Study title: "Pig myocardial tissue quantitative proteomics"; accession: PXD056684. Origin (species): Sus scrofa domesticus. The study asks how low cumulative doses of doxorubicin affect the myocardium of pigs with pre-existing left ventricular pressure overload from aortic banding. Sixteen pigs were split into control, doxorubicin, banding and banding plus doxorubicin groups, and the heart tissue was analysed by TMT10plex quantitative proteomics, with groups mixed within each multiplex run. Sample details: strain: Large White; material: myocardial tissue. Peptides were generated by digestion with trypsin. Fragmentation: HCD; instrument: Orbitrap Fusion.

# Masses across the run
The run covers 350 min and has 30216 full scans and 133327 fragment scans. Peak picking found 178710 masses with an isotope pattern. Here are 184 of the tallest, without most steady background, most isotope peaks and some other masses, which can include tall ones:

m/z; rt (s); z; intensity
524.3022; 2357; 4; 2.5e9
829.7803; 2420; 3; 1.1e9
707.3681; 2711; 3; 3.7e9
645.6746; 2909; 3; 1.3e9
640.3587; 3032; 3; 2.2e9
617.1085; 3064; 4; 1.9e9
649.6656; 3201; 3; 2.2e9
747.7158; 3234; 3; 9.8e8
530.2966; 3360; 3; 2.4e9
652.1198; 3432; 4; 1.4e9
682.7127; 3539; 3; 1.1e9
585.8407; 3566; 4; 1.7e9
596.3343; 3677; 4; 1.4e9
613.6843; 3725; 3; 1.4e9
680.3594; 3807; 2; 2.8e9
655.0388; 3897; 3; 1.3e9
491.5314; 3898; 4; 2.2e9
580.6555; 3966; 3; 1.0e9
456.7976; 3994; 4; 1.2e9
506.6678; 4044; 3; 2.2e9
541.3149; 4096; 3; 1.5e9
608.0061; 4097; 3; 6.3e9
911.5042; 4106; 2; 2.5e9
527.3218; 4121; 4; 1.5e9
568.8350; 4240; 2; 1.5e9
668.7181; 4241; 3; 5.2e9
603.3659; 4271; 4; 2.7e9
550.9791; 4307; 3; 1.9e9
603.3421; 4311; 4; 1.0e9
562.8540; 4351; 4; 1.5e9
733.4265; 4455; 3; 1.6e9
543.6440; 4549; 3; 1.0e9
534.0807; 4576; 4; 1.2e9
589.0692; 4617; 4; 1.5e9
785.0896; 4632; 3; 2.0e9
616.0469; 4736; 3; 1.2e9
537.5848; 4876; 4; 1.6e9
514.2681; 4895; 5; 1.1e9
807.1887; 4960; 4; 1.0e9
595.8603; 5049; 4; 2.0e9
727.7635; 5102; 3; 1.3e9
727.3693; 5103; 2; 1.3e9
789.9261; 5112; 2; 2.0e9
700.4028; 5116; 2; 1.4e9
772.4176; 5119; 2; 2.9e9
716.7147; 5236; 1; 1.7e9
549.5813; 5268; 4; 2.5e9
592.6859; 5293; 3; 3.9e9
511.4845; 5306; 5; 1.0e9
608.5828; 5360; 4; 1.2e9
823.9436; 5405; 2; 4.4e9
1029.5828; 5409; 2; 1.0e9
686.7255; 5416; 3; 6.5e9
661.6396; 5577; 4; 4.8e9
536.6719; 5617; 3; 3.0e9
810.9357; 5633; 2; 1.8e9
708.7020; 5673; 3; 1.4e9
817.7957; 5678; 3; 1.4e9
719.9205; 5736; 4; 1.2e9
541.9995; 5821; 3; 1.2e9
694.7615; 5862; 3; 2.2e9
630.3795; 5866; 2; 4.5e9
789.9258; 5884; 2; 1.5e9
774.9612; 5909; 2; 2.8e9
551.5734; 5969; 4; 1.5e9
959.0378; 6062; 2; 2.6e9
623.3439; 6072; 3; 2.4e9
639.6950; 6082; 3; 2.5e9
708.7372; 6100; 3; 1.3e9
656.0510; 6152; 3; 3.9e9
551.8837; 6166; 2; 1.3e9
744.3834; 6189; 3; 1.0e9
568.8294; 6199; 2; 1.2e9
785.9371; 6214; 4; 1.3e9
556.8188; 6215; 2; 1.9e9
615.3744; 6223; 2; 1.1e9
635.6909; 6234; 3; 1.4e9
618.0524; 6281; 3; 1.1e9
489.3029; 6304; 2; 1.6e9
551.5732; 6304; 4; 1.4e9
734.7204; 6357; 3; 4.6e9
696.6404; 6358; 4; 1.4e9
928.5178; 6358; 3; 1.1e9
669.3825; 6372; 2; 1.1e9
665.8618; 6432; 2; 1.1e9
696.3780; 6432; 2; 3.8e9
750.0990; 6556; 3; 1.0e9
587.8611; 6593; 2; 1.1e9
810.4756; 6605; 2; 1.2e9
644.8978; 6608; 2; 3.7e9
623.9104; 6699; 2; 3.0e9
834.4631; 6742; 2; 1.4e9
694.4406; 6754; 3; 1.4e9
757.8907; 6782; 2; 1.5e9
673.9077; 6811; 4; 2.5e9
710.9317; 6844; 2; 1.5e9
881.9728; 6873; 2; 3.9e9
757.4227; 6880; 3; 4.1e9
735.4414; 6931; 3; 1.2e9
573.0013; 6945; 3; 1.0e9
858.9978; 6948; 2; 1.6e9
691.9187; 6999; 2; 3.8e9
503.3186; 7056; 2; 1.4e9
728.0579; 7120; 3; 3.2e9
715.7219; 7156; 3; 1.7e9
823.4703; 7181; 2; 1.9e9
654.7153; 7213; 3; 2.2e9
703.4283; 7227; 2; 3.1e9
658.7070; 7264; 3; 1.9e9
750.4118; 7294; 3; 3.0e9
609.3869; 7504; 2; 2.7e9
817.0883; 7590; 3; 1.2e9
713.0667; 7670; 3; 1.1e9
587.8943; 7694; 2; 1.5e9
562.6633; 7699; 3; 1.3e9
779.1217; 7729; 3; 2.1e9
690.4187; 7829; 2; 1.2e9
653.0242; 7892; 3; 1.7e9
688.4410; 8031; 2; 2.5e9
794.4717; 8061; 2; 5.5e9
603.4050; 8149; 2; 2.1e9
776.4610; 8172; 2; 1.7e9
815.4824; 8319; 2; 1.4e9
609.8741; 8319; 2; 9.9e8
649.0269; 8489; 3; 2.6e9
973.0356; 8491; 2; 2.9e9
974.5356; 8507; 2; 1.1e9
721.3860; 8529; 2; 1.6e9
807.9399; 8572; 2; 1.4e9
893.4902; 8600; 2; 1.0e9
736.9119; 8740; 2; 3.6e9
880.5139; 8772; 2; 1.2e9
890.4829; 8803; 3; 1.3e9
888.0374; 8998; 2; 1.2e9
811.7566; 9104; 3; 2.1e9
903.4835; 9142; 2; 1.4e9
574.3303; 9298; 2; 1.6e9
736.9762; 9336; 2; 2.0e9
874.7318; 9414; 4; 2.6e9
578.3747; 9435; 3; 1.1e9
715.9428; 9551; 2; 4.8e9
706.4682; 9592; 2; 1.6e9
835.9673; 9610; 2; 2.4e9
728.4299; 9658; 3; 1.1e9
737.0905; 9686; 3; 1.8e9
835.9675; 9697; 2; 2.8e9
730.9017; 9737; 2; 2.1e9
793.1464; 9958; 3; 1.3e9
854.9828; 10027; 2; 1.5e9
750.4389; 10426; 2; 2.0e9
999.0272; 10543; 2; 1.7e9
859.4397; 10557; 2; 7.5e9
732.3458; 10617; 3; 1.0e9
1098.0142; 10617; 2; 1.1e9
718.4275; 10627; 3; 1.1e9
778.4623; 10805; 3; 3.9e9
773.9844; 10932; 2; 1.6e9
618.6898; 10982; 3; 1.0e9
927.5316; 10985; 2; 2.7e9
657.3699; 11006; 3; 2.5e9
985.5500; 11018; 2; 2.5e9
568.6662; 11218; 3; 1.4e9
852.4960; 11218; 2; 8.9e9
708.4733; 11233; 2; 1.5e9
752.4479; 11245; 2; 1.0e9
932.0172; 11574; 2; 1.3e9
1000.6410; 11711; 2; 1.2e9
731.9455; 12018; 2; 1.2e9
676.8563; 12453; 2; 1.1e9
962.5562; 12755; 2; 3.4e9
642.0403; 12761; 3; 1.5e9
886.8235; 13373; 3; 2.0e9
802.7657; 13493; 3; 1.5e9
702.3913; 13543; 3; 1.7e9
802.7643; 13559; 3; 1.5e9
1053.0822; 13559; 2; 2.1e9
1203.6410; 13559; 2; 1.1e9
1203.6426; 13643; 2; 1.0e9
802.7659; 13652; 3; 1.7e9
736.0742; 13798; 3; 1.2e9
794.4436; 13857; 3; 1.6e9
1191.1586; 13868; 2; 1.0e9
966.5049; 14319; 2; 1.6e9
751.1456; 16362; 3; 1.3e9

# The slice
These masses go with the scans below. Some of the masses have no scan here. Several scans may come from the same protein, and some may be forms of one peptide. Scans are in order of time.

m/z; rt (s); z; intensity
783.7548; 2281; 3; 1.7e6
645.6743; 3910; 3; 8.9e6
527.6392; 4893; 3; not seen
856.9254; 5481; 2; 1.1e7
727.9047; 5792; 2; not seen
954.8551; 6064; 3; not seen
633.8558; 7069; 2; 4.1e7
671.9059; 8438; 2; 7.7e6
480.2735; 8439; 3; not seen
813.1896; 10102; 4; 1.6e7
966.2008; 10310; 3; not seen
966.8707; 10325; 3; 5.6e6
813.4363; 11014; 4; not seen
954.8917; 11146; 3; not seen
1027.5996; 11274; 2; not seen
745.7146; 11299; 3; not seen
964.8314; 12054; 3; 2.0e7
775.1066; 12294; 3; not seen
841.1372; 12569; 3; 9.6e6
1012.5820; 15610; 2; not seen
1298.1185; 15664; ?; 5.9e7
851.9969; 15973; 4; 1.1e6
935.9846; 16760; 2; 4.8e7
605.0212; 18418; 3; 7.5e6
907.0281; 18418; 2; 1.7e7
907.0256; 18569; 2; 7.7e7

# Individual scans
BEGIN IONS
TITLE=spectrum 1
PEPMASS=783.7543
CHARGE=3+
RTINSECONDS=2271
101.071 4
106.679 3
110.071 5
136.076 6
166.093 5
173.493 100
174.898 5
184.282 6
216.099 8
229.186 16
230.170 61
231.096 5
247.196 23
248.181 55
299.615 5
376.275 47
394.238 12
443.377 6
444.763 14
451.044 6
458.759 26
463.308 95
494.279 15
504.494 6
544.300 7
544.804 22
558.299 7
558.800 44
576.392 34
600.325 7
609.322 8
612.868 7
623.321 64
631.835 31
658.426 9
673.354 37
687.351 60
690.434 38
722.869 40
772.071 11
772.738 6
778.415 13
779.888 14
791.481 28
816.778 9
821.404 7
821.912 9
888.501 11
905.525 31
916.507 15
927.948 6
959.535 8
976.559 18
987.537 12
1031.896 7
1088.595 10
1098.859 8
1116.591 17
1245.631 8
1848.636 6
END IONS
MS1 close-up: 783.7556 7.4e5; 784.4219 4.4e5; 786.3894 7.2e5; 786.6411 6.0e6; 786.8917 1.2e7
Interpreted peaks:
y1 376.275
y2 463.308
y4 690.434
y5 791.481
y6 905.525
y16^2 1088.595
b11^2 722.869
b12^2 779.888
y6-NH3 888.501
b13-H2O^2 821.404
tag ion 230.170
b13-H2O^2 iso1 821.912
Possible identities: {"[Acetyl]-MK[TMT6plex]ITATDADEPNTLNSK[TMT6plex]": "low"}
Source protein: Cadherin domain-containing protein (A0A8D0QMC6), if the peptide is right

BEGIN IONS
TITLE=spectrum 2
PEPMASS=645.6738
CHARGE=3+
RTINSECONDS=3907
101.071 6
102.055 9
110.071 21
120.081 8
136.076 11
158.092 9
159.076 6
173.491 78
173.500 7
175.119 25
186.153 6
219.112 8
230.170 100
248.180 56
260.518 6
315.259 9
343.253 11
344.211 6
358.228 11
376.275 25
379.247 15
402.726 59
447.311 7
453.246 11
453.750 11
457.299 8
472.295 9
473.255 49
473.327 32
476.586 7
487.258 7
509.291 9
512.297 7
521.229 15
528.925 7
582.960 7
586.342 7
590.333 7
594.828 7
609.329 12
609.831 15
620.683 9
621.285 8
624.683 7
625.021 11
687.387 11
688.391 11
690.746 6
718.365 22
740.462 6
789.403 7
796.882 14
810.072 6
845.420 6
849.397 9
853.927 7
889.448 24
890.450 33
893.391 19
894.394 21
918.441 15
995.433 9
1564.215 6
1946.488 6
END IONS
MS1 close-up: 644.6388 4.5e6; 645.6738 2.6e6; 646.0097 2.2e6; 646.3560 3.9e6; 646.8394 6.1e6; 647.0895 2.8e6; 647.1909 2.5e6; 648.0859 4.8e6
Interpreted peaks:
y1 376.275
y2 473.327
y4^2 379.247
y6^2 509.291
y8^2 609.329
y11^2 796.882
b1 343.253
b2 472.295
b4 718.365
b5 789.403
b6 918.441
y4-NH3 740.462
a1 315.259
a6 890.450
Q immonium 101.071
E immonium 102.055
tag ion 230.170
y8^2 iso1 609.831
Possible identities: {"[TMT6plex]-IEMDAEMEQRPK[TMT6plex]": "high"}
Source protein: Cadherin domain-containing protein (A0A8D0QMC6)

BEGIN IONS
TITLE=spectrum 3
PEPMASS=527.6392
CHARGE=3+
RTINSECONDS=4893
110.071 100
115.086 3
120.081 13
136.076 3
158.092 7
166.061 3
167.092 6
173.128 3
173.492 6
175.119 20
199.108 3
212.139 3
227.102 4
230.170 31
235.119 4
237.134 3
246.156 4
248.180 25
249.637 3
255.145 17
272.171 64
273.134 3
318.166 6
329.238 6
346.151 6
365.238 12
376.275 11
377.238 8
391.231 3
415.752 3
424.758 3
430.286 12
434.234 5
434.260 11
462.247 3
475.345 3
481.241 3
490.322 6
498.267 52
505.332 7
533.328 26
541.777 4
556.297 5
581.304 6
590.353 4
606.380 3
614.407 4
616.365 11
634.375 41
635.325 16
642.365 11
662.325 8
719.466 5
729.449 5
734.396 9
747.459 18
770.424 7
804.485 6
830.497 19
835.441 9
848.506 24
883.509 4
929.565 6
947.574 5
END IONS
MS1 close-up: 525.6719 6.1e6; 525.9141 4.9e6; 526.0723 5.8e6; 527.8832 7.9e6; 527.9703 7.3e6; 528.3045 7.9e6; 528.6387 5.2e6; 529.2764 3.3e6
Interpreted peaks: no assignments
Possible identities: no peptide assigned

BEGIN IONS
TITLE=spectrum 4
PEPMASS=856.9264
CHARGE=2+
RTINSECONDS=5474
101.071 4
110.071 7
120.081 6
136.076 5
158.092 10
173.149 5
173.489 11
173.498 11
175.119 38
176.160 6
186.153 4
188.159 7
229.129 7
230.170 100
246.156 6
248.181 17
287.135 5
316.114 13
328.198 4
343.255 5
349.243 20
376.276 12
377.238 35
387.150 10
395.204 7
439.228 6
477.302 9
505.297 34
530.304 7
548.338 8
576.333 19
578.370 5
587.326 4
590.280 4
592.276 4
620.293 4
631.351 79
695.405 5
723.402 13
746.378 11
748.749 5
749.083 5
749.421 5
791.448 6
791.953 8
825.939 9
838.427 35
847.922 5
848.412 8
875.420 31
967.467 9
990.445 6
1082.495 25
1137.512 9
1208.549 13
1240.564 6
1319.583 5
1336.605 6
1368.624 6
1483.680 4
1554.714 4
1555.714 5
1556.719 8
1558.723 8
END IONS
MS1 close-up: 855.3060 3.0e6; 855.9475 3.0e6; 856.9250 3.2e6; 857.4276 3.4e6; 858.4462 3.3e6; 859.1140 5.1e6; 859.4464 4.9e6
Interpreted peaks:
y1 175.119
y2 246.156
y5 530.304
y6 631.351
y7 746.378
y8 875.420
y9 990.445
y10 1137.512
y11 1208.549
y12 1336.605
b1 377.238
b2 505.297
b3 576.333
b4 723.402
b5 838.427
b6 967.467
b7 1082.495
b9 1240.564
b10 1368.624
y1-NH3 158.092
y2-NH3 229.129
y3-NH3 328.198
y12-NH3 1319.583
a1 349.243
a2 477.302
a3 548.338
a4 695.405
prec-H2O^2 847.922
prec-NH3^2 848.412
int TGQ 287.135
Q immonium 101.071
F immonium 120.081
tag ion 230.170
Possible identities: {"[TMT6plex]-FQAFDEDTGQVAR": "high"}
Source protein: Cadherin domain-containing protein (A0A8D0QMC6)

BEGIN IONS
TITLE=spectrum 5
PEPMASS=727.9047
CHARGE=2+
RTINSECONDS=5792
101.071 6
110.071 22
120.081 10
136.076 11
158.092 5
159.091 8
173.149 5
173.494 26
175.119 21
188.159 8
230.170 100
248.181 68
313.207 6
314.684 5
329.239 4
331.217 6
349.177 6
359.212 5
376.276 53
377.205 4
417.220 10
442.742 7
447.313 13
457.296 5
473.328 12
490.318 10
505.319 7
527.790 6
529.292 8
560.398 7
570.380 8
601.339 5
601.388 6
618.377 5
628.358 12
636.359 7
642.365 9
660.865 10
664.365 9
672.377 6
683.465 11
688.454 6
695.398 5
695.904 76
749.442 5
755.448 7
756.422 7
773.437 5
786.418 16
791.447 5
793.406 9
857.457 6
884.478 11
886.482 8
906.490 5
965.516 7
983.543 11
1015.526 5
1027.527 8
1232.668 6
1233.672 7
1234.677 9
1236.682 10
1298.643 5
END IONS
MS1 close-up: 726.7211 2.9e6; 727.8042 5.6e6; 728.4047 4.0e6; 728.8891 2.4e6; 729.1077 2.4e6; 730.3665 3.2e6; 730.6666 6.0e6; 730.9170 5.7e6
Interpreted peaks:
y1 376.276
y2 505.319
y3 636.359
y4 749.442
y6 965.516
b1 377.205
b4-CH4SO 642.365
b5-CH4SO 755.448
b7-CH4SO 1015.526
prec-CH4SO^2 695.904
tag ion 230.170
Possible identities: {"[TMT6plex]-M[Oxidation]LSEIMEK[TMT6plex]": "fairly high"}
Source protein: Adenylate kinase isoenzyme 1 (AK1, P00571)

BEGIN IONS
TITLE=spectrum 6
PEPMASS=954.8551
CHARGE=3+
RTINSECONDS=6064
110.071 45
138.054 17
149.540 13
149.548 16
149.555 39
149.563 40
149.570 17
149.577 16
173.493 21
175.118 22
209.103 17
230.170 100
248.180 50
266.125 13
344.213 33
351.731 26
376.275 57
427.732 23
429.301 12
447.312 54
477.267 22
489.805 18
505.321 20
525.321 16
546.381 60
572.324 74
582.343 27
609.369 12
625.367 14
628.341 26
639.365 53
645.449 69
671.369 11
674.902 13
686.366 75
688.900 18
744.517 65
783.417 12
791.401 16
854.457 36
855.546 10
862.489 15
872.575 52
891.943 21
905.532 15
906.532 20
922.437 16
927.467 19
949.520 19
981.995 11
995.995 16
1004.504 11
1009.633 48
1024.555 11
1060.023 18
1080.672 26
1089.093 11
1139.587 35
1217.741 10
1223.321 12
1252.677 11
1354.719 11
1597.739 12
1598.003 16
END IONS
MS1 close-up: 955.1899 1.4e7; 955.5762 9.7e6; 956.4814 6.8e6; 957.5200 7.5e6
Interpreted peaks:
y1 376.275
y2 447.312
y3 546.381
y4 645.449
y5 744.517
y6 872.575
y7 1009.633
y7^2 505.321
y8 1080.672
y9 1217.741
y9^2 609.369
y13^2 862.489
y18^2 1089.093
b1 344.213
b3 572.324
b4 686.366
b5 783.417
b6 854.457
b8 1024.555
b9 1139.587
b10 1252.677
b14^2 891.943
b15^2 927.467
b16^2 995.995
b17^2 1060.023
y6-NH3 855.546
a2 429.301
int HA 209.103
int HQ 266.125
H immonium 110.071
tag ion 230.170
Possible identities: {"[TMT6plex]-NIDNPAVADIYTEHAHQVVVAK[TMT6plex]": "high"}
Source protein: WD repeat domain 1 (A0A8D0MTP7)

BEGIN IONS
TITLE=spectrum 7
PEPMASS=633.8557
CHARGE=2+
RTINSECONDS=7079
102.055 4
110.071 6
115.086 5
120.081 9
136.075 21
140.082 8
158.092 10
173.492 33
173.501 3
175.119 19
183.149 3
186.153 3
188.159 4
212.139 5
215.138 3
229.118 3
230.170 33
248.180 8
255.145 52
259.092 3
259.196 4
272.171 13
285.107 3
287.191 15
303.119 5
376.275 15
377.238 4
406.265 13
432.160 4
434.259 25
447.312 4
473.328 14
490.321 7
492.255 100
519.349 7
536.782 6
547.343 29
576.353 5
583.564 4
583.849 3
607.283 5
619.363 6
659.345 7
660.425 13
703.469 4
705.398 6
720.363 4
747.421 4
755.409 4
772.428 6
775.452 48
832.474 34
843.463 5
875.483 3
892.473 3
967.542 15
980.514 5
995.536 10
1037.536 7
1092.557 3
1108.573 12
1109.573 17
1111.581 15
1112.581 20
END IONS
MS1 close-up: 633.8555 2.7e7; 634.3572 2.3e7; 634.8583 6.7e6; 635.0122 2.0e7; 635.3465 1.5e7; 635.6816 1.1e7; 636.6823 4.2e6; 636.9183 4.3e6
Interpreted peaks:
y1 175.119
y2 272.171
y4 492.255
y5 607.283
y6 720.363
y8 980.514
b1 287.191
b2 434.259
b3 547.343
b4 660.425
b5 775.452
b6 832.474
b7 995.536
y1-NH3 158.092
y2-NH3 255.145
a1 259.196
a2 406.265
a3 519.349
a7 967.542
int ID 229.118
F immonium 120.081
Y immonium 136.075
tag ion 230.170
Possible identities: {"[TMT6plex]-GFLIDGYPR": "high"}
Source protein: Adenylate kinase isoenzyme 1 (AK1, P00571)

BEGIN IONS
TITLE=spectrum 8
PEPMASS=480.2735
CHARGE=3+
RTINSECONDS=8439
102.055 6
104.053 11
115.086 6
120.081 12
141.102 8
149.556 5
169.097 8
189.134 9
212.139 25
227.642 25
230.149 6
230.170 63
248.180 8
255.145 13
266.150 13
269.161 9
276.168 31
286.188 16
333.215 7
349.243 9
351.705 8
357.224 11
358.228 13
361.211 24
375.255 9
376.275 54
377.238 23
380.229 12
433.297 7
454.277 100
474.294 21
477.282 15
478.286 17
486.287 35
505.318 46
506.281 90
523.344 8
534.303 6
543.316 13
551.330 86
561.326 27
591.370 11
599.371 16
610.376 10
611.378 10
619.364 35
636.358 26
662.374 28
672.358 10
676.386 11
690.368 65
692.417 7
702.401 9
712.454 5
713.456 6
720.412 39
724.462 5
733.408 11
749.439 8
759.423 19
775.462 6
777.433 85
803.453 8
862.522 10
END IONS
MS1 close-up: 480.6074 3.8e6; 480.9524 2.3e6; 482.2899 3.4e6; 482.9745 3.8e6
Against scan 5, this peptide measures about 16.00 Da lighter. Recurring here: that scan's y1, y2, y3 and y4. Shifted by that mass: that scan's b1 to 361.211.
Interpreted peaks:
y1 376.275
y2 505.318
y3 636.358
y4 749.439
b1 361.211
b2 474.294
b3 561.326
b4 690.368
b5 803.453
b3-H2O 543.316
b4-H2O 672.358
a1 333.215
a4 662.374
a5 775.462
E immonium 102.055
M immonium 104.053
tag ion 230.170
Possible identities: {"[TMT6plex]-MLSEIMEK[TMT6plex]": "high"}
Source protein: Adenylate kinase isoenzyme 1 (AK1, P00571)

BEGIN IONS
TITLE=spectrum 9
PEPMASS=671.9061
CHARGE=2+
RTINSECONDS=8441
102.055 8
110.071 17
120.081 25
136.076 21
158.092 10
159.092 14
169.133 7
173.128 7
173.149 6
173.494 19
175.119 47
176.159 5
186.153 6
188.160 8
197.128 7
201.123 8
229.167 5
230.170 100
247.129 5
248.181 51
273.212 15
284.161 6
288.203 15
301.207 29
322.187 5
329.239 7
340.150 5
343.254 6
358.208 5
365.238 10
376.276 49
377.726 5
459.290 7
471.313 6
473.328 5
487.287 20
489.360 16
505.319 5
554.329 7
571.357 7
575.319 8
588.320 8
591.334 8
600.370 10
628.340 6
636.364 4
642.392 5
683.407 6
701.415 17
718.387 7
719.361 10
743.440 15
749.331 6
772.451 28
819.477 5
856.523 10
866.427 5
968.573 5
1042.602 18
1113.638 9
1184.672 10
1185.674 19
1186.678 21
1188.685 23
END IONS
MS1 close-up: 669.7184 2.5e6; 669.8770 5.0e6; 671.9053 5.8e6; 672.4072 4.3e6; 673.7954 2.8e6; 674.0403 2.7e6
Interpreted peaks:
y1 175.119
y2 288.203
y5 571.357
y6 642.392
y7 743.440
y8 856.523
y9 1042.602
b1 301.207
b2 487.287
b3 600.370
b4 701.415
b5 772.451
b7 968.573
y1-NH3 158.092
y3-NH3 358.208
y5-NH3 554.329
b4-H2O 683.407
a1 273.212
a2 459.290
int PVS 284.161
W immonium 159.092
tag ion 230.170
Possible identities: {"[TMT6plex]-AWITAPVSLR": "high"}
Source protein: Cadherin domain-containing protein (A0A8D0QMC6)

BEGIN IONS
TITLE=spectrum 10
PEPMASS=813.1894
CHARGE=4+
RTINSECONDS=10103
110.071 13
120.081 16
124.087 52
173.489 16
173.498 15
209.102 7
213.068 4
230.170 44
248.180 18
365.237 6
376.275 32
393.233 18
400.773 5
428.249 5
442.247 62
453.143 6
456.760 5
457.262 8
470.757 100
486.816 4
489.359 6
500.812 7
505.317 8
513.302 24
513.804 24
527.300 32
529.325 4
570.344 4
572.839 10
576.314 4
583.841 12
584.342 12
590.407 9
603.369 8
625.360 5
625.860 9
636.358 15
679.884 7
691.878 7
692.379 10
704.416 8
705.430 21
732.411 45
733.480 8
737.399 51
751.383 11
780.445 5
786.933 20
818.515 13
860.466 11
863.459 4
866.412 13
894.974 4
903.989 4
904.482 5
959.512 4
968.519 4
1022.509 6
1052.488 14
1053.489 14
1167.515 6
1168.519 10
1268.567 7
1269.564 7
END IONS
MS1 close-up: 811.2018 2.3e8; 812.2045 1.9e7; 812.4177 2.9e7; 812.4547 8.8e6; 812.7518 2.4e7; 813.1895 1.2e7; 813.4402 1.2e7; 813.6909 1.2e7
Interpreted peaks:
y1 376.275
y2 489.359
y3 590.407
y4 705.430
y5 818.515
b3^2 400.773
b5^2 500.812
b6^2 529.325
b7^2 572.839
b9^2 679.884
b10^2 737.399
b11^2 786.933
b12^2 860.466
b13^2 903.989
b13-H2O^2 894.974
H immonium 110.071
F immonium 120.081
tag ion 230.170
b13^2 iso1 904.482
Possible identities: {"[TMT6plex]-K[TMT6plex]VNAEGSVDDVFSQVC[Carbamidomethyl]THLDTLK[TMT6plex]": "high"}
Source protein: Adenylate kinase isoenzyme 1 (AK1, P00571)

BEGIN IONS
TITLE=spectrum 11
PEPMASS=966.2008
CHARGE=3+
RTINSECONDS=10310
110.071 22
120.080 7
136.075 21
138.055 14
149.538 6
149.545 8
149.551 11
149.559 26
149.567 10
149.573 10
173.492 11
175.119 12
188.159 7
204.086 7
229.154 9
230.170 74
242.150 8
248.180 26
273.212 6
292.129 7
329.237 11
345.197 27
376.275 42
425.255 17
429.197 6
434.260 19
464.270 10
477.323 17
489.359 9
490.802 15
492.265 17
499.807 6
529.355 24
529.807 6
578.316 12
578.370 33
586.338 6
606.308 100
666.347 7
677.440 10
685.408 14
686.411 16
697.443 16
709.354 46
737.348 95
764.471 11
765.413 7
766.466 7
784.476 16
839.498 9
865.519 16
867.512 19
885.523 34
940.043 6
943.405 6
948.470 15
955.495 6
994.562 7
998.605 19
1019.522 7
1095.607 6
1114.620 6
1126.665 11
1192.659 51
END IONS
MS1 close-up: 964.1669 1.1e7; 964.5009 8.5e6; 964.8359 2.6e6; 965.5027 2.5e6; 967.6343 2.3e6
Interpreted peaks:
y1 376.275
y2 477.323
y3 578.370
y4 677.440
y5 764.471
y6 865.519
y7 994.562
y8 1095.607
y9 1192.659
b1 329.237
b3 529.355
b5 697.443
b6 784.476
b7 885.523
b8 998.605
b9 1126.665
b6-H2O 766.466
b7-H2O 867.512
int PTET 429.197
Y immonium 136.075
tag ion 230.170
Possible identities: {"[TMT6plex]-VLSPASTLQSSYQIPTETSVTTK[TMT6plex]": "high"}
Source protein: Cadherin domain-containing protein (A0A8D0QMC6)

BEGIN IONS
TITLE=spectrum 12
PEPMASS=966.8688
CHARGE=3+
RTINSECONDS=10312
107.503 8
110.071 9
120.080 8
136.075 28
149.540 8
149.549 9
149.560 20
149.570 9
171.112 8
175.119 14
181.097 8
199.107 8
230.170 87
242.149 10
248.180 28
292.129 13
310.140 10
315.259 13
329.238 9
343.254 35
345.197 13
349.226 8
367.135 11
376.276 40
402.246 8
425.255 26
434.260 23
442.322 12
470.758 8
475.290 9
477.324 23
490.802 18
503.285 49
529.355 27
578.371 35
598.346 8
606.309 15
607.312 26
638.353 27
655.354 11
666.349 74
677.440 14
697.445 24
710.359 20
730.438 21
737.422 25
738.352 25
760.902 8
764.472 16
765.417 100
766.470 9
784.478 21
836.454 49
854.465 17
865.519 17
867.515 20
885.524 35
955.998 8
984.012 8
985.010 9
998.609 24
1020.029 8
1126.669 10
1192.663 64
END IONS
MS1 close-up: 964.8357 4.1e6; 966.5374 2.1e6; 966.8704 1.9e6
Interpreted peaks:
y1 376.276
y2 477.324
y3 578.371
y4 677.440
y5 764.472
y6 865.519
y9 1192.663
b1 329.238
b2 442.322
b3 529.355
b5 697.445
b6 784.478
b7 885.524
b8 998.609
b9 1126.669
b6-H2O 766.470
b7-H2O 867.515
Y immonium 136.075
tag ion 230.170
Possible identities: {"[TMT6plex]-VLSPASTLQSSYQIPTETSVTTK[TMT6plex] selected as M+2": "high"}
Source protein: Cadherin domain-containing protein (A0A8D0QMC6)

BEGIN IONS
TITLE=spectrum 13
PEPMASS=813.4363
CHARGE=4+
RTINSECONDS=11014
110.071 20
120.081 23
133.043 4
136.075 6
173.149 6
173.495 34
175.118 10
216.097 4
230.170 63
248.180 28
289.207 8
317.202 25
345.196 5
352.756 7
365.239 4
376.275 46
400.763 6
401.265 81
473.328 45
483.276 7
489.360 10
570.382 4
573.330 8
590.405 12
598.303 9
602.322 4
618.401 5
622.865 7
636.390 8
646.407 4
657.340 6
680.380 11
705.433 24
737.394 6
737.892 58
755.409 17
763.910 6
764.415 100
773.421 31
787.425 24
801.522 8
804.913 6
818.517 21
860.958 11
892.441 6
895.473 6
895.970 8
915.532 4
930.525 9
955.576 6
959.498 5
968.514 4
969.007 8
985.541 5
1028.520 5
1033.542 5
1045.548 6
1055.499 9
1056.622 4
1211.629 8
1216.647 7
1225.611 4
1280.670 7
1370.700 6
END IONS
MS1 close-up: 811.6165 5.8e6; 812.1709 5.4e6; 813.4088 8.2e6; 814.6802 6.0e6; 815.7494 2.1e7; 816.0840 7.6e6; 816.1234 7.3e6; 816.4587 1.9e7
Compared with scan 10, this peptide measures about 0.99 Da heavier. Shared peaks include scan 10's y1, y2, y3, y4 and y5. Shifted by that mass, divided by the ion's charge: scan 10's b3^2 to 401.265, b7^2 to 573.330, b9^2 to 680.380, b10^2 to 737.892, b11^2 to 787.425.
Interpreted peaks:
y1 376.275
y2 489.360
y3 590.405
y4 705.433
y5 818.517
y6 955.576
y7 1056.622
y8 1216.647
y20^2 1225.611
b3 801.522
b3^2 401.265
b7^2 573.330
b8^2 622.865
b9^2 680.380
b10^2 737.892
b11^2 787.425
b12^2 860.958
b14^2 968.514
b13-H2O^2 895.473
b13-NH3^2 895.970
b14-H2O^2 959.498
int SQ 216.097
H immonium 110.071
F immonium 120.081
C(cam) immonium 133.043
tag ion 230.170
b14^2 iso1 969.007
Possible identities: {"[TMT6plex]-K[TMT6plex]VN[Deamidated]AEGSVDDVFSQVC[Carbamidomethyl]THLDTLK[TMT6plex]": "high"}
Source protein: Adenylate kinase isoenzyme 1 (AK1, P00571)

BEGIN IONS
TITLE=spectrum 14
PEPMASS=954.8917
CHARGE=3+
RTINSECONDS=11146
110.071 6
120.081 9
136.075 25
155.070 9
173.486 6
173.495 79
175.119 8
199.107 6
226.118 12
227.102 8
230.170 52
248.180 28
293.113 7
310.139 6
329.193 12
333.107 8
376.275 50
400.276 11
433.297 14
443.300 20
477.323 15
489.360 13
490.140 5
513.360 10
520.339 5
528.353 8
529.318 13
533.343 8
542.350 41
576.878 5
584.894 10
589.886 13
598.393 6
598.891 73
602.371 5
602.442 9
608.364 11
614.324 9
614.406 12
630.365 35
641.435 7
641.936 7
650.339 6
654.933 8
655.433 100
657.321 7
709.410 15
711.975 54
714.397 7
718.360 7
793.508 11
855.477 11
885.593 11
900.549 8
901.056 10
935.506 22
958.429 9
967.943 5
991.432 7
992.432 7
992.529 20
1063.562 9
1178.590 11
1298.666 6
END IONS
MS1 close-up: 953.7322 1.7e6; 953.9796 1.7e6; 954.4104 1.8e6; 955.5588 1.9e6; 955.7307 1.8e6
Interpreted peaks:
y1 376.275
y2 477.323
y3 608.364
y4 709.410
y6 935.506
y7 992.529
y8 1063.562
y9 1178.590
b4 885.593
b4^2 443.300
b6^2 542.350
b7^2 598.891
b8^2 655.433
b9^2 711.975
b10^2 793.508
b12^2 900.549
b6-H2O^2 533.343
b7-H2O^2 589.886
int PT 199.107
int QP 226.118
int PE 227.102
Y immonium 136.075
tag ion 230.170
b12^2 iso1 901.056
Possible identities: {"[TMT6plex]-K[TMT6plex]IGQPTLLLYVDAGPETMTK[TMT6plex]": "high"}
Source protein: Adenylate kinase isoenzyme 1 (AK1, P00571)

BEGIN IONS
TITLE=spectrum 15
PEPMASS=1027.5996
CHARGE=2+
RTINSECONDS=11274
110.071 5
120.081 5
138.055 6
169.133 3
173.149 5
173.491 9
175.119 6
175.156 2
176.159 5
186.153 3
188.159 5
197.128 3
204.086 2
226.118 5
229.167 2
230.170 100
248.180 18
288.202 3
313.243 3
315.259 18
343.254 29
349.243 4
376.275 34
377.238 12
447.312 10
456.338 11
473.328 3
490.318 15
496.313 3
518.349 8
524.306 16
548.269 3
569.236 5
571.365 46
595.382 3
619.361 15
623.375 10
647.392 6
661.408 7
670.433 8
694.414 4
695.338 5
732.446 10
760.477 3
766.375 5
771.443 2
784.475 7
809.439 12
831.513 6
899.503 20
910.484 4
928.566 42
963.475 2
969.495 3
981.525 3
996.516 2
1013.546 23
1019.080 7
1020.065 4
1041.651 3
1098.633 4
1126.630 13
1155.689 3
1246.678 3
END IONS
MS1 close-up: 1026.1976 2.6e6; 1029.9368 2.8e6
Interpreted peaks:
y1 376.275
y2 490.318
y3 619.361
y4 732.446
y5 831.513
y6 928.566
y7 1041.651
y8 1155.689
b1 343.254
b2 456.338
b3 571.365
b4 670.433
b5 784.475
b6 899.503
b7 1013.546
b8 1126.630
b7-NH3 996.516
a1 315.259
a8 1098.633
prec-NH3^2 1019.080
int PV-CO 169.133
int PV 197.128
tag ion 230.170
Possible identities: {"[TMT6plex]-ILDVNDNIPVIENK[TMT6plex]": "high"}
Source protein: Cadherin domain-containing protein (A0A8D0QMC6)
Likely co-fragmented peptide: [TMT6plex]-FFVADTANEALEAAK[TMT6plex], 2+, precursor 1028.06. Ions: y2 447.312, y3 518.349, b2 524.306, b3 623.375, y4 647.392, b4 694.414, y5 760.477, b5 809.439, b6 910.484, b7 981.525, y10 1246.678

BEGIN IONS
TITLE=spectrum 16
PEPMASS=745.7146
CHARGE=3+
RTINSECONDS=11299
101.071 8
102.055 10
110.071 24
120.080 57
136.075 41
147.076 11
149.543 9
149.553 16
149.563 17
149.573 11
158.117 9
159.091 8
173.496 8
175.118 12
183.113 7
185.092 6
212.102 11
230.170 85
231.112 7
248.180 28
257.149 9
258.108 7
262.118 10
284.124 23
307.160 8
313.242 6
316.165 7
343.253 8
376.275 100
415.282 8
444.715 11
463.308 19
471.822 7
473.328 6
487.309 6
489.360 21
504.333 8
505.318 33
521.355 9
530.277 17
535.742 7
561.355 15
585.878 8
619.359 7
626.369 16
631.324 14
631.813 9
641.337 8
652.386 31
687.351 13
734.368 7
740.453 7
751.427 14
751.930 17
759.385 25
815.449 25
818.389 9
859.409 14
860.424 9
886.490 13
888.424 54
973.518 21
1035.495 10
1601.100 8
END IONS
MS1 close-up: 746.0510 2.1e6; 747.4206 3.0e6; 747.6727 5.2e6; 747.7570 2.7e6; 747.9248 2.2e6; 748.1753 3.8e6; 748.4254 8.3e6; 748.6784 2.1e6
Interpreted peaks:
y1 376.275
y2 505.318
y3 652.386
y4 815.449
y5 886.490
y6 973.518
b3 530.277
b4 631.324
b5 759.385
b6 888.424
b7 1035.495
y2-H2O 487.309
a6 860.424
int QE 258.108
int FN 262.118
Q immonium 101.071
E immonium 102.055
F immonium 120.080
Y immonium 136.075
tag ion 230.170
Possible identities: {"[TMT6plex]-ANDTQEFNLSAYFEK[TMT6plex]": "high"}
Source protein: Dual specificity protein phosphatase (DUSP3, A0A4X1TQI1)

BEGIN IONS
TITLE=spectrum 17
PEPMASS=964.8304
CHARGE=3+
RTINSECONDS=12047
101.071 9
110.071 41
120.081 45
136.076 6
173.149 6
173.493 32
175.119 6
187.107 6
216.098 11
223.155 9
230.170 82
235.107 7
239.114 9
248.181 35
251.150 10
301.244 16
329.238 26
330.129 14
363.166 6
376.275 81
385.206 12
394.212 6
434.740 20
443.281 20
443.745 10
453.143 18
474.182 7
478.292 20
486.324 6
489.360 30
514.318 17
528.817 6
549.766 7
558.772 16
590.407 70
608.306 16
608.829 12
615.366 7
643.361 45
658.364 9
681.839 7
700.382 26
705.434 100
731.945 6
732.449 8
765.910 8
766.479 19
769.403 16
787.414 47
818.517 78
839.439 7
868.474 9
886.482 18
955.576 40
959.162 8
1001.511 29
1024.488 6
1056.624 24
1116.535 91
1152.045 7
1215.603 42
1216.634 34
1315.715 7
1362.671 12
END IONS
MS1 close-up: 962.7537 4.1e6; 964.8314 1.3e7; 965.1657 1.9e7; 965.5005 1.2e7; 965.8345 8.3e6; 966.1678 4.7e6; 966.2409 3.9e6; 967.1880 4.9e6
Relative to scan 10, this peptide measures about 357.26 Da lighter. Recurring here: scan 10's y1, y2, y3, y4 and y5.
Interpreted peaks:
y1 376.275
y2 489.360
y3 590.407
y4 705.434
y5 818.517
y6 955.576
y6^2 478.292
y7 1056.624
y7^2 528.817
y8^2 608.829
y9 1315.715
y9^2 658.364
y11^2 765.910
y12^2 839.439
b1 329.238
b2 443.281
b3 514.318
b4 643.361
b5 700.382
b6 787.414
b7 886.482
b8 1001.511
b9 1116.535
b10 1215.603
b11 1362.671
b19^2 1152.045
b6-H2O 769.403
b7-H2O 868.474
a1 301.244
a3 486.324
a4 615.366
prec-NH3^3 959.162
int SV 187.107
int SQ 216.098
int HL-CO 223.155
int FS 235.107
int TH 239.114
int HL 251.150
int VDD 330.129
int FSQ 363.166
Q immonium 101.071
H immonium 110.071
F immonium 120.081
tag ion 230.170
Possible identities: {"[TMT6plex]-VNAEGSVDDVFSQVC[Carbamidomethyl]THLDTLK[TMT6plex]": "high"}
Source protein: Adenylate kinase isoenzyme 1 (AK1, P00571)

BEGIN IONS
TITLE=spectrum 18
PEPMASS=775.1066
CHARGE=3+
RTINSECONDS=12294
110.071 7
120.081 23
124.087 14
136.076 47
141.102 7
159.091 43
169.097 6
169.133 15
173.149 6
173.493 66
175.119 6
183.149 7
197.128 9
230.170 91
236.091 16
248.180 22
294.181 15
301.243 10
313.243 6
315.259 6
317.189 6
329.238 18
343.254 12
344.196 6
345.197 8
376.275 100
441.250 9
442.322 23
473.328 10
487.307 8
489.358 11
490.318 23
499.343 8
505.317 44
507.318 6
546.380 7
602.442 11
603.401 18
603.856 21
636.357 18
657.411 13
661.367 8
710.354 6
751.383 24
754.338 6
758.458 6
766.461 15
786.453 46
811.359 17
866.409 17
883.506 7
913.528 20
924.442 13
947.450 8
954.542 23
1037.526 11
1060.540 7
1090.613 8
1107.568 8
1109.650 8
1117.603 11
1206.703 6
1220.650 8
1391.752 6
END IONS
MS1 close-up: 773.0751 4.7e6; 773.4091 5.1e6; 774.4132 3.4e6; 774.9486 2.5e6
Interpreted peaks:
y1 376.275
y2 490.318
y3 603.401
y4 766.461
y5 913.528
y7 1109.650
y8 1206.703
y8^2 603.856
b1 343.254
b2 442.322
b4 657.411
b5 786.453
b6 883.506
b7 954.542
b8 1117.603
a1 315.259
a5 758.458
int PPV 294.181
int PVF 344.196
int PPVF 441.250
F immonium 120.081
Y immonium 136.076
tag ion 230.170
Possible identities: {"[TMT6plex]-IVSQEPAYPPVFYLNK[TMT6plex]": "high"}
Source protein: Cadherin domain-containing protein (A0A8D0QMC6)

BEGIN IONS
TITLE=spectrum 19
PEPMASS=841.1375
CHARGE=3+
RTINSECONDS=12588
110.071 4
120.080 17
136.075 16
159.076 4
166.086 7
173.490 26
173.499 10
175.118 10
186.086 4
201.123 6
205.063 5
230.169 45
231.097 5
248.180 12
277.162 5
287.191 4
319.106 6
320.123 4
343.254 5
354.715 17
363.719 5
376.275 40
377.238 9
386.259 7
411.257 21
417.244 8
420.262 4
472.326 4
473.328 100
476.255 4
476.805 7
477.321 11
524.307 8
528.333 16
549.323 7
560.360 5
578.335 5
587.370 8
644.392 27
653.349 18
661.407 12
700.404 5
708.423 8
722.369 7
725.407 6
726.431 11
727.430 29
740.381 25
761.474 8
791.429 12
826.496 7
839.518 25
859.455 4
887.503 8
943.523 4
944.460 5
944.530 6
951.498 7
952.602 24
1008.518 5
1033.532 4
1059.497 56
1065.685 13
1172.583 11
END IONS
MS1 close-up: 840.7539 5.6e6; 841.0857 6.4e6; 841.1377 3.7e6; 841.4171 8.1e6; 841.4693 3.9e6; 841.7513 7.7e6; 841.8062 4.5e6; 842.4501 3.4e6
Interpreted peaks:
y1 376.275
y2 477.321
y4 725.407
y6 951.498
y6^2 476.255
y7 1008.518
b1 343.254
b3 528.333
b5 726.431
b6 839.518
b7 952.602
b8 1065.685
y3-CH4SO 560.360
y4-CH4SO 661.407
y6-CH4SO 887.503
y7-CH4SO 944.530
b5-H2O 708.423
Y immonium 136.075
tag ion 230.169
Possible identities: {"[TMT6plex]-IGQPTLLLYVDAGPETM[Oxidation]TK[TMT6plex]": "high"}
Source protein: Adenylate kinase isoenzyme 1 (AK1, P00571)
Likely co-fragmented peptide: [TMT6plex]-GVYVLMSGLDLER, 2+, precursor 840.96. Ions: y1 175.118, b2 386.259, y3 417.244, b3 549.323, b5 761.474, y9 1033.532

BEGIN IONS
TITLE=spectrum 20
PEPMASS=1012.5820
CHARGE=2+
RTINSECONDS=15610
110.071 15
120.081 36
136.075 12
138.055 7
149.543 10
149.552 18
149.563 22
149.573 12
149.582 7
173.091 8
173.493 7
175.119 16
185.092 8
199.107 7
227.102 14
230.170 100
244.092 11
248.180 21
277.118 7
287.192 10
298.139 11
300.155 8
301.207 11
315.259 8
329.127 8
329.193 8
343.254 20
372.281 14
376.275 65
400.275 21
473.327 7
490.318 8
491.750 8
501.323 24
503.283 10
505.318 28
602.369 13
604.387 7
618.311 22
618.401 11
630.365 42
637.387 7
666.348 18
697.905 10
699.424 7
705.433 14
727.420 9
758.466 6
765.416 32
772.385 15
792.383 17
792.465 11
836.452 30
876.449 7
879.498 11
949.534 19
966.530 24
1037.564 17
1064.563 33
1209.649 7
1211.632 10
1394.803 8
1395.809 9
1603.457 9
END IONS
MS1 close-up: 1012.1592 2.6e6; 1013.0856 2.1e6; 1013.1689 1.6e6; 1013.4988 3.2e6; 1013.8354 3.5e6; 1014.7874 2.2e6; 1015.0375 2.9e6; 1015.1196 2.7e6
Interpreted peaks:
y1 376.275
y2 490.318
y3 637.387
y10 1394.803
y10^2 697.905
b1 287.192
b2 400.275
b3 501.323
b4 630.365
b5 727.420
a2 372.281
a3 473.327
a4 602.369
a5 699.424
F immonium 120.081
tag ion 230.170
y10 iso1 1395.809
Possible identities: {"[TMT6plex]-GITEPPFGLFVFNK[TMT6plex]": "high"}
Source protein: Cadherin domain-containing protein (A0A8D0QMC6)

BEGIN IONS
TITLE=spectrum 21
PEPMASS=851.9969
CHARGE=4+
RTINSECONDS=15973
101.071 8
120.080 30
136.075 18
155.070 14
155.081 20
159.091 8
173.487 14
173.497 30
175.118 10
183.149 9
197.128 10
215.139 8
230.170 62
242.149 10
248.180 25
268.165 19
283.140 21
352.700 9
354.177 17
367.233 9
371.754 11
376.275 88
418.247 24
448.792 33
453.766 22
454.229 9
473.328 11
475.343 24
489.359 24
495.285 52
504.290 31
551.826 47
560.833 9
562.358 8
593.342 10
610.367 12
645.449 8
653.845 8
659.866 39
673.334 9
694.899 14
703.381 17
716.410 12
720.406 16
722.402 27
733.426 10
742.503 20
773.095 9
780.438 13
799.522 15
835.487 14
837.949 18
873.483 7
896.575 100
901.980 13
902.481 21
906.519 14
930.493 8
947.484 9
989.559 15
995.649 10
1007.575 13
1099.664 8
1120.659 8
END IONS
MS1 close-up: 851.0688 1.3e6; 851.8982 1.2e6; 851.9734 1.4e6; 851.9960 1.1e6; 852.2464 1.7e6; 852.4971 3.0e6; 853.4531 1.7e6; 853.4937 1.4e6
Interpreted peaks:
y1 376.275
y2 475.343
y4 645.449
y5 742.503
y5^2 371.754
y6 799.522
y7 896.575
y7^2 448.792
y8 995.649
b6 722.402
b7 835.487
b8 906.519
b9 1007.575
b10 1120.659
b9-H2O 989.559
int GIA 242.149
int PGI 268.165
int PGQ 283.140
int APGQ 354.177
int PGIV 367.233
Q immonium 101.071
tag ion 230.170
Possible identities: {"[TMT6plex]-GPPPSGIATLVSGIAGGGAPGQAPGIVPGPGLVK[TMT6plex]": "fairly high"}
Source protein: Dynactin subunit 1 (A0A480VTU5)

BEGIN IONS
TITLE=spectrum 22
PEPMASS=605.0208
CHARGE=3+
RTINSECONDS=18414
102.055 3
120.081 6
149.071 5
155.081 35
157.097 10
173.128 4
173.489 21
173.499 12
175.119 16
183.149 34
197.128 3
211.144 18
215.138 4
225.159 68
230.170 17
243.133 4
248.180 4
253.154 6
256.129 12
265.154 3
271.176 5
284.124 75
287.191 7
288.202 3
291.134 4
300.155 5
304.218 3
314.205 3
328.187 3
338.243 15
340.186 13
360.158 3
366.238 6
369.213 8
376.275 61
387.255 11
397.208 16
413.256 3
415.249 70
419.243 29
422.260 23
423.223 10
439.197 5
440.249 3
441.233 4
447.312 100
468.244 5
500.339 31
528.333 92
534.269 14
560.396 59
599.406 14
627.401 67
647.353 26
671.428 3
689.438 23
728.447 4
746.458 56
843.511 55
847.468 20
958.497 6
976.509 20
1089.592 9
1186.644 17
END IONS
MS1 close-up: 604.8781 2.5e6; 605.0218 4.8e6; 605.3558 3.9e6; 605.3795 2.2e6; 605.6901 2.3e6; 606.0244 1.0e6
Interpreted peaks:
y1 175.119
y2 288.202
y3 419.243
y4 534.269
y5 647.353
y7 847.468
y8 976.509
y9 1089.592
y10 1186.644
b1 287.191
b2 415.249
b3 528.333
b4 627.401
y2-NH3 271.176
y8-H2O 958.497
a2 387.255
a3 500.339
a4 599.406
int TVL 314.205
int VLD 328.187
int PLE 340.186
int LDM 360.158
int PLET 441.233
E immonium 102.055
tag ion 230.170
Possible identities: {"[TMT6plex]-GQLVPLETVLDMLR": "high"}
Source protein: Adenylate kinase isoenzyme 1 (AK1, P00571)

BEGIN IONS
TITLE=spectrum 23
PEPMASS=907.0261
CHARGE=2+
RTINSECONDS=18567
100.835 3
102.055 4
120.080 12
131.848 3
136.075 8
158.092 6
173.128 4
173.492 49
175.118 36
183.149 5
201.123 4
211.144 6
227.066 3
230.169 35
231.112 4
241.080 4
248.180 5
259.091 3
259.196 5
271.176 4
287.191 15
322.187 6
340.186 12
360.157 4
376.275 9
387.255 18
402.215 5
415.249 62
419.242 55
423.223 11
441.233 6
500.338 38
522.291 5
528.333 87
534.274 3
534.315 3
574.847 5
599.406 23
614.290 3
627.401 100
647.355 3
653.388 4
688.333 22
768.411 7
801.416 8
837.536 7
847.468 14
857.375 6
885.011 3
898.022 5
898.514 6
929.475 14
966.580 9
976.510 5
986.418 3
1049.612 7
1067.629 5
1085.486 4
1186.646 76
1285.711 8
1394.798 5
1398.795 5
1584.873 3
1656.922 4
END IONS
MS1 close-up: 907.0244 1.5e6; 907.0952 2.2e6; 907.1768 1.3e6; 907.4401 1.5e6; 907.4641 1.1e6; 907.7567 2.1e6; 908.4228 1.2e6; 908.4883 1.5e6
Same neutral mass as scan 22, at another charge, but 3 min later. Recurring here: scan 22's b4, y1, y3, y4, y5, y7, y8 and y10.
Interpreted peaks:
y1 175.118
y3 419.242
y4 534.274
y5 647.355
y7 847.468
y8 976.510
y10 1186.646
y11 1285.711
y12 1398.795
b1 287.191
b2 415.249
b3 528.333
b4 627.401
b6 837.536
b7 966.580
b8 1067.629
b11 1394.798
y1-NH3 158.092
y2-NH3 271.176
y3-NH3 402.215
b8-H2O 1049.612
a1 259.196
a2 387.255
a3 500.338
a4 599.406
prec-H2O^2 898.022
prec-NH3^2 898.514
int TV-CO 173.128
int PL-CO 183.149
int TV 201.123
int PL 211.144
int PLE 340.186
int LDM 360.157
int PLET 441.233
int PLETVL 653.388
E immonium 102.055
tag ion 230.169
Possible identities: {"[TMT6plex]-GQLVPLETVLDMLR": "high"}
Source protein: Adenylate kinase isoenzyme 1 (AK1, P00571)

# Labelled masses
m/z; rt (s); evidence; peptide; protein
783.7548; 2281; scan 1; [Acetyl]-MK[TMT6plex]ITATDADEPNTLNSK[TMT6plex] (uncertain); Cadherin domain-containing protein (A0A8D0QMC6), if the peptide is right
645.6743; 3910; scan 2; [TMT6plex]-IEMDAEMEQRPK[TMT6plex]; Cadherin domain-containing protein (A0A8D0QMC6)
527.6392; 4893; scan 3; unknown; -
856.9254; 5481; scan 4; [TMT6plex]-FQAFDEDTGQVAR; Cadherin domain-containing protein (A0A8D0QMC6)
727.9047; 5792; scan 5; [TMT6plex]-M[Oxidation]LSEIMEK[TMT6plex]; AK1
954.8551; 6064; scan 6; [TMT6plex]-NIDNPAVADIYTEHAHQVVVAK[TMT6plex]; WD repeat domain 1 (A0A8D0MTP7)
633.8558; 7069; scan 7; [TMT6plex]-GFLIDGYPR; AK1
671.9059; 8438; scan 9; [TMT6plex]-AWITAPVSLR; Cadherin domain-containing protein (A0A8D0QMC6)
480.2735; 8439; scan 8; [TMT6plex]-MLSEIMEK[TMT6plex]; AK1
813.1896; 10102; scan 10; [TMT6plex]-K[TMT6plex]VNAEGSVDDVFSQVC[Carbamidomethyl]THLDTLK[TMT6plex]; AK1
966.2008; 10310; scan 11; [TMT6plex]-VLSPASTLQSSYQIPTETSVTTK[TMT6plex]; Cadherin domain-containing protein (A0A8D0QMC6)
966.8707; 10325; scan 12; [TMT6plex]-VLSPASTLQSSYQIPTETSVTTK[TMT6plex] selected as M+2; Cadherin domain-containing protein (A0A8D0QMC6)
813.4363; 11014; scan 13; [TMT6plex]-K[TMT6plex]VN[Deamidated]AEGSVDDVFSQVC[Carbamidomethyl]THLDTLK[TMT6plex]; AK1
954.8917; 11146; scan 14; [TMT6plex]-K[TMT6plex]IGQPTLLLYVDAGPETMTK[TMT6plex]; AK1
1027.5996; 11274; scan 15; [TMT6plex]-ILDVNDNIPVIENK[TMT6plex]; Cadherin domain-containing protein (A0A8D0QMC6)
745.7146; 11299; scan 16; [TMT6plex]-ANDTQEFNLSAYFEK[TMT6plex]; DUSP3
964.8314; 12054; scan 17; [TMT6plex]-VNAEGSVDDVFSQVC[Carbamidomethyl]THLDTLK[TMT6plex]; AK1
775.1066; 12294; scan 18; [TMT6plex]-IVSQEPAYPPVFYLNK[TMT6plex]; Cadherin domain-containing protein (A0A8D0QMC6)
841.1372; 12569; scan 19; [TMT6plex]-IGQPTLLLYVDAGPETM[Oxidation]TK[TMT6plex]; AK1
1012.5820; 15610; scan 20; [TMT6plex]-GITEPPFGLFVFNK[TMT6plex]; Cadherin domain-containing protein (A0A8D0QMC6)
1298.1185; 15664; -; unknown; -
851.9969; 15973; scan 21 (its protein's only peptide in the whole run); [TMT6plex]-GPPPSGIATLVSGIAGGGAPGQAPGIVPGPGLVK[TMT6plex]; Dynactin subunit 1 (A0A480VTU5) (rests on one peptide)
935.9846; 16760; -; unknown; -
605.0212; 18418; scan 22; [TMT6plex]-GQLVPLETVLDMLR; AK1
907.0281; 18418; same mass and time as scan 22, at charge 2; [TMT6plex]-GQLVPLETVLDMLR; AK1
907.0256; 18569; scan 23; [TMT6plex]-GQLVPLETVLDMLR; AK1

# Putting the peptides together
- Scans 2, 4, 9, 11, 12, 15, 18 and 20: 7 peptides of Cadherin domain-containing protein (A0A8D0QMC6). These scans cover residues 48-57, 99-112, 206-221, 268-281, 419-431, 854-865 and 1059-1081 of its 1127 residues. Scan 1 may belong here too.
- Scans 5, 7, 8, 10, 13, 14, 17, 19, 22 and 23: 7 peptides of Adenylate kinase isoenzyme 1 (AK1, P00571). These scans cover residues 56-77, 89-97, 108-127 and 172-194 of its 194 residues.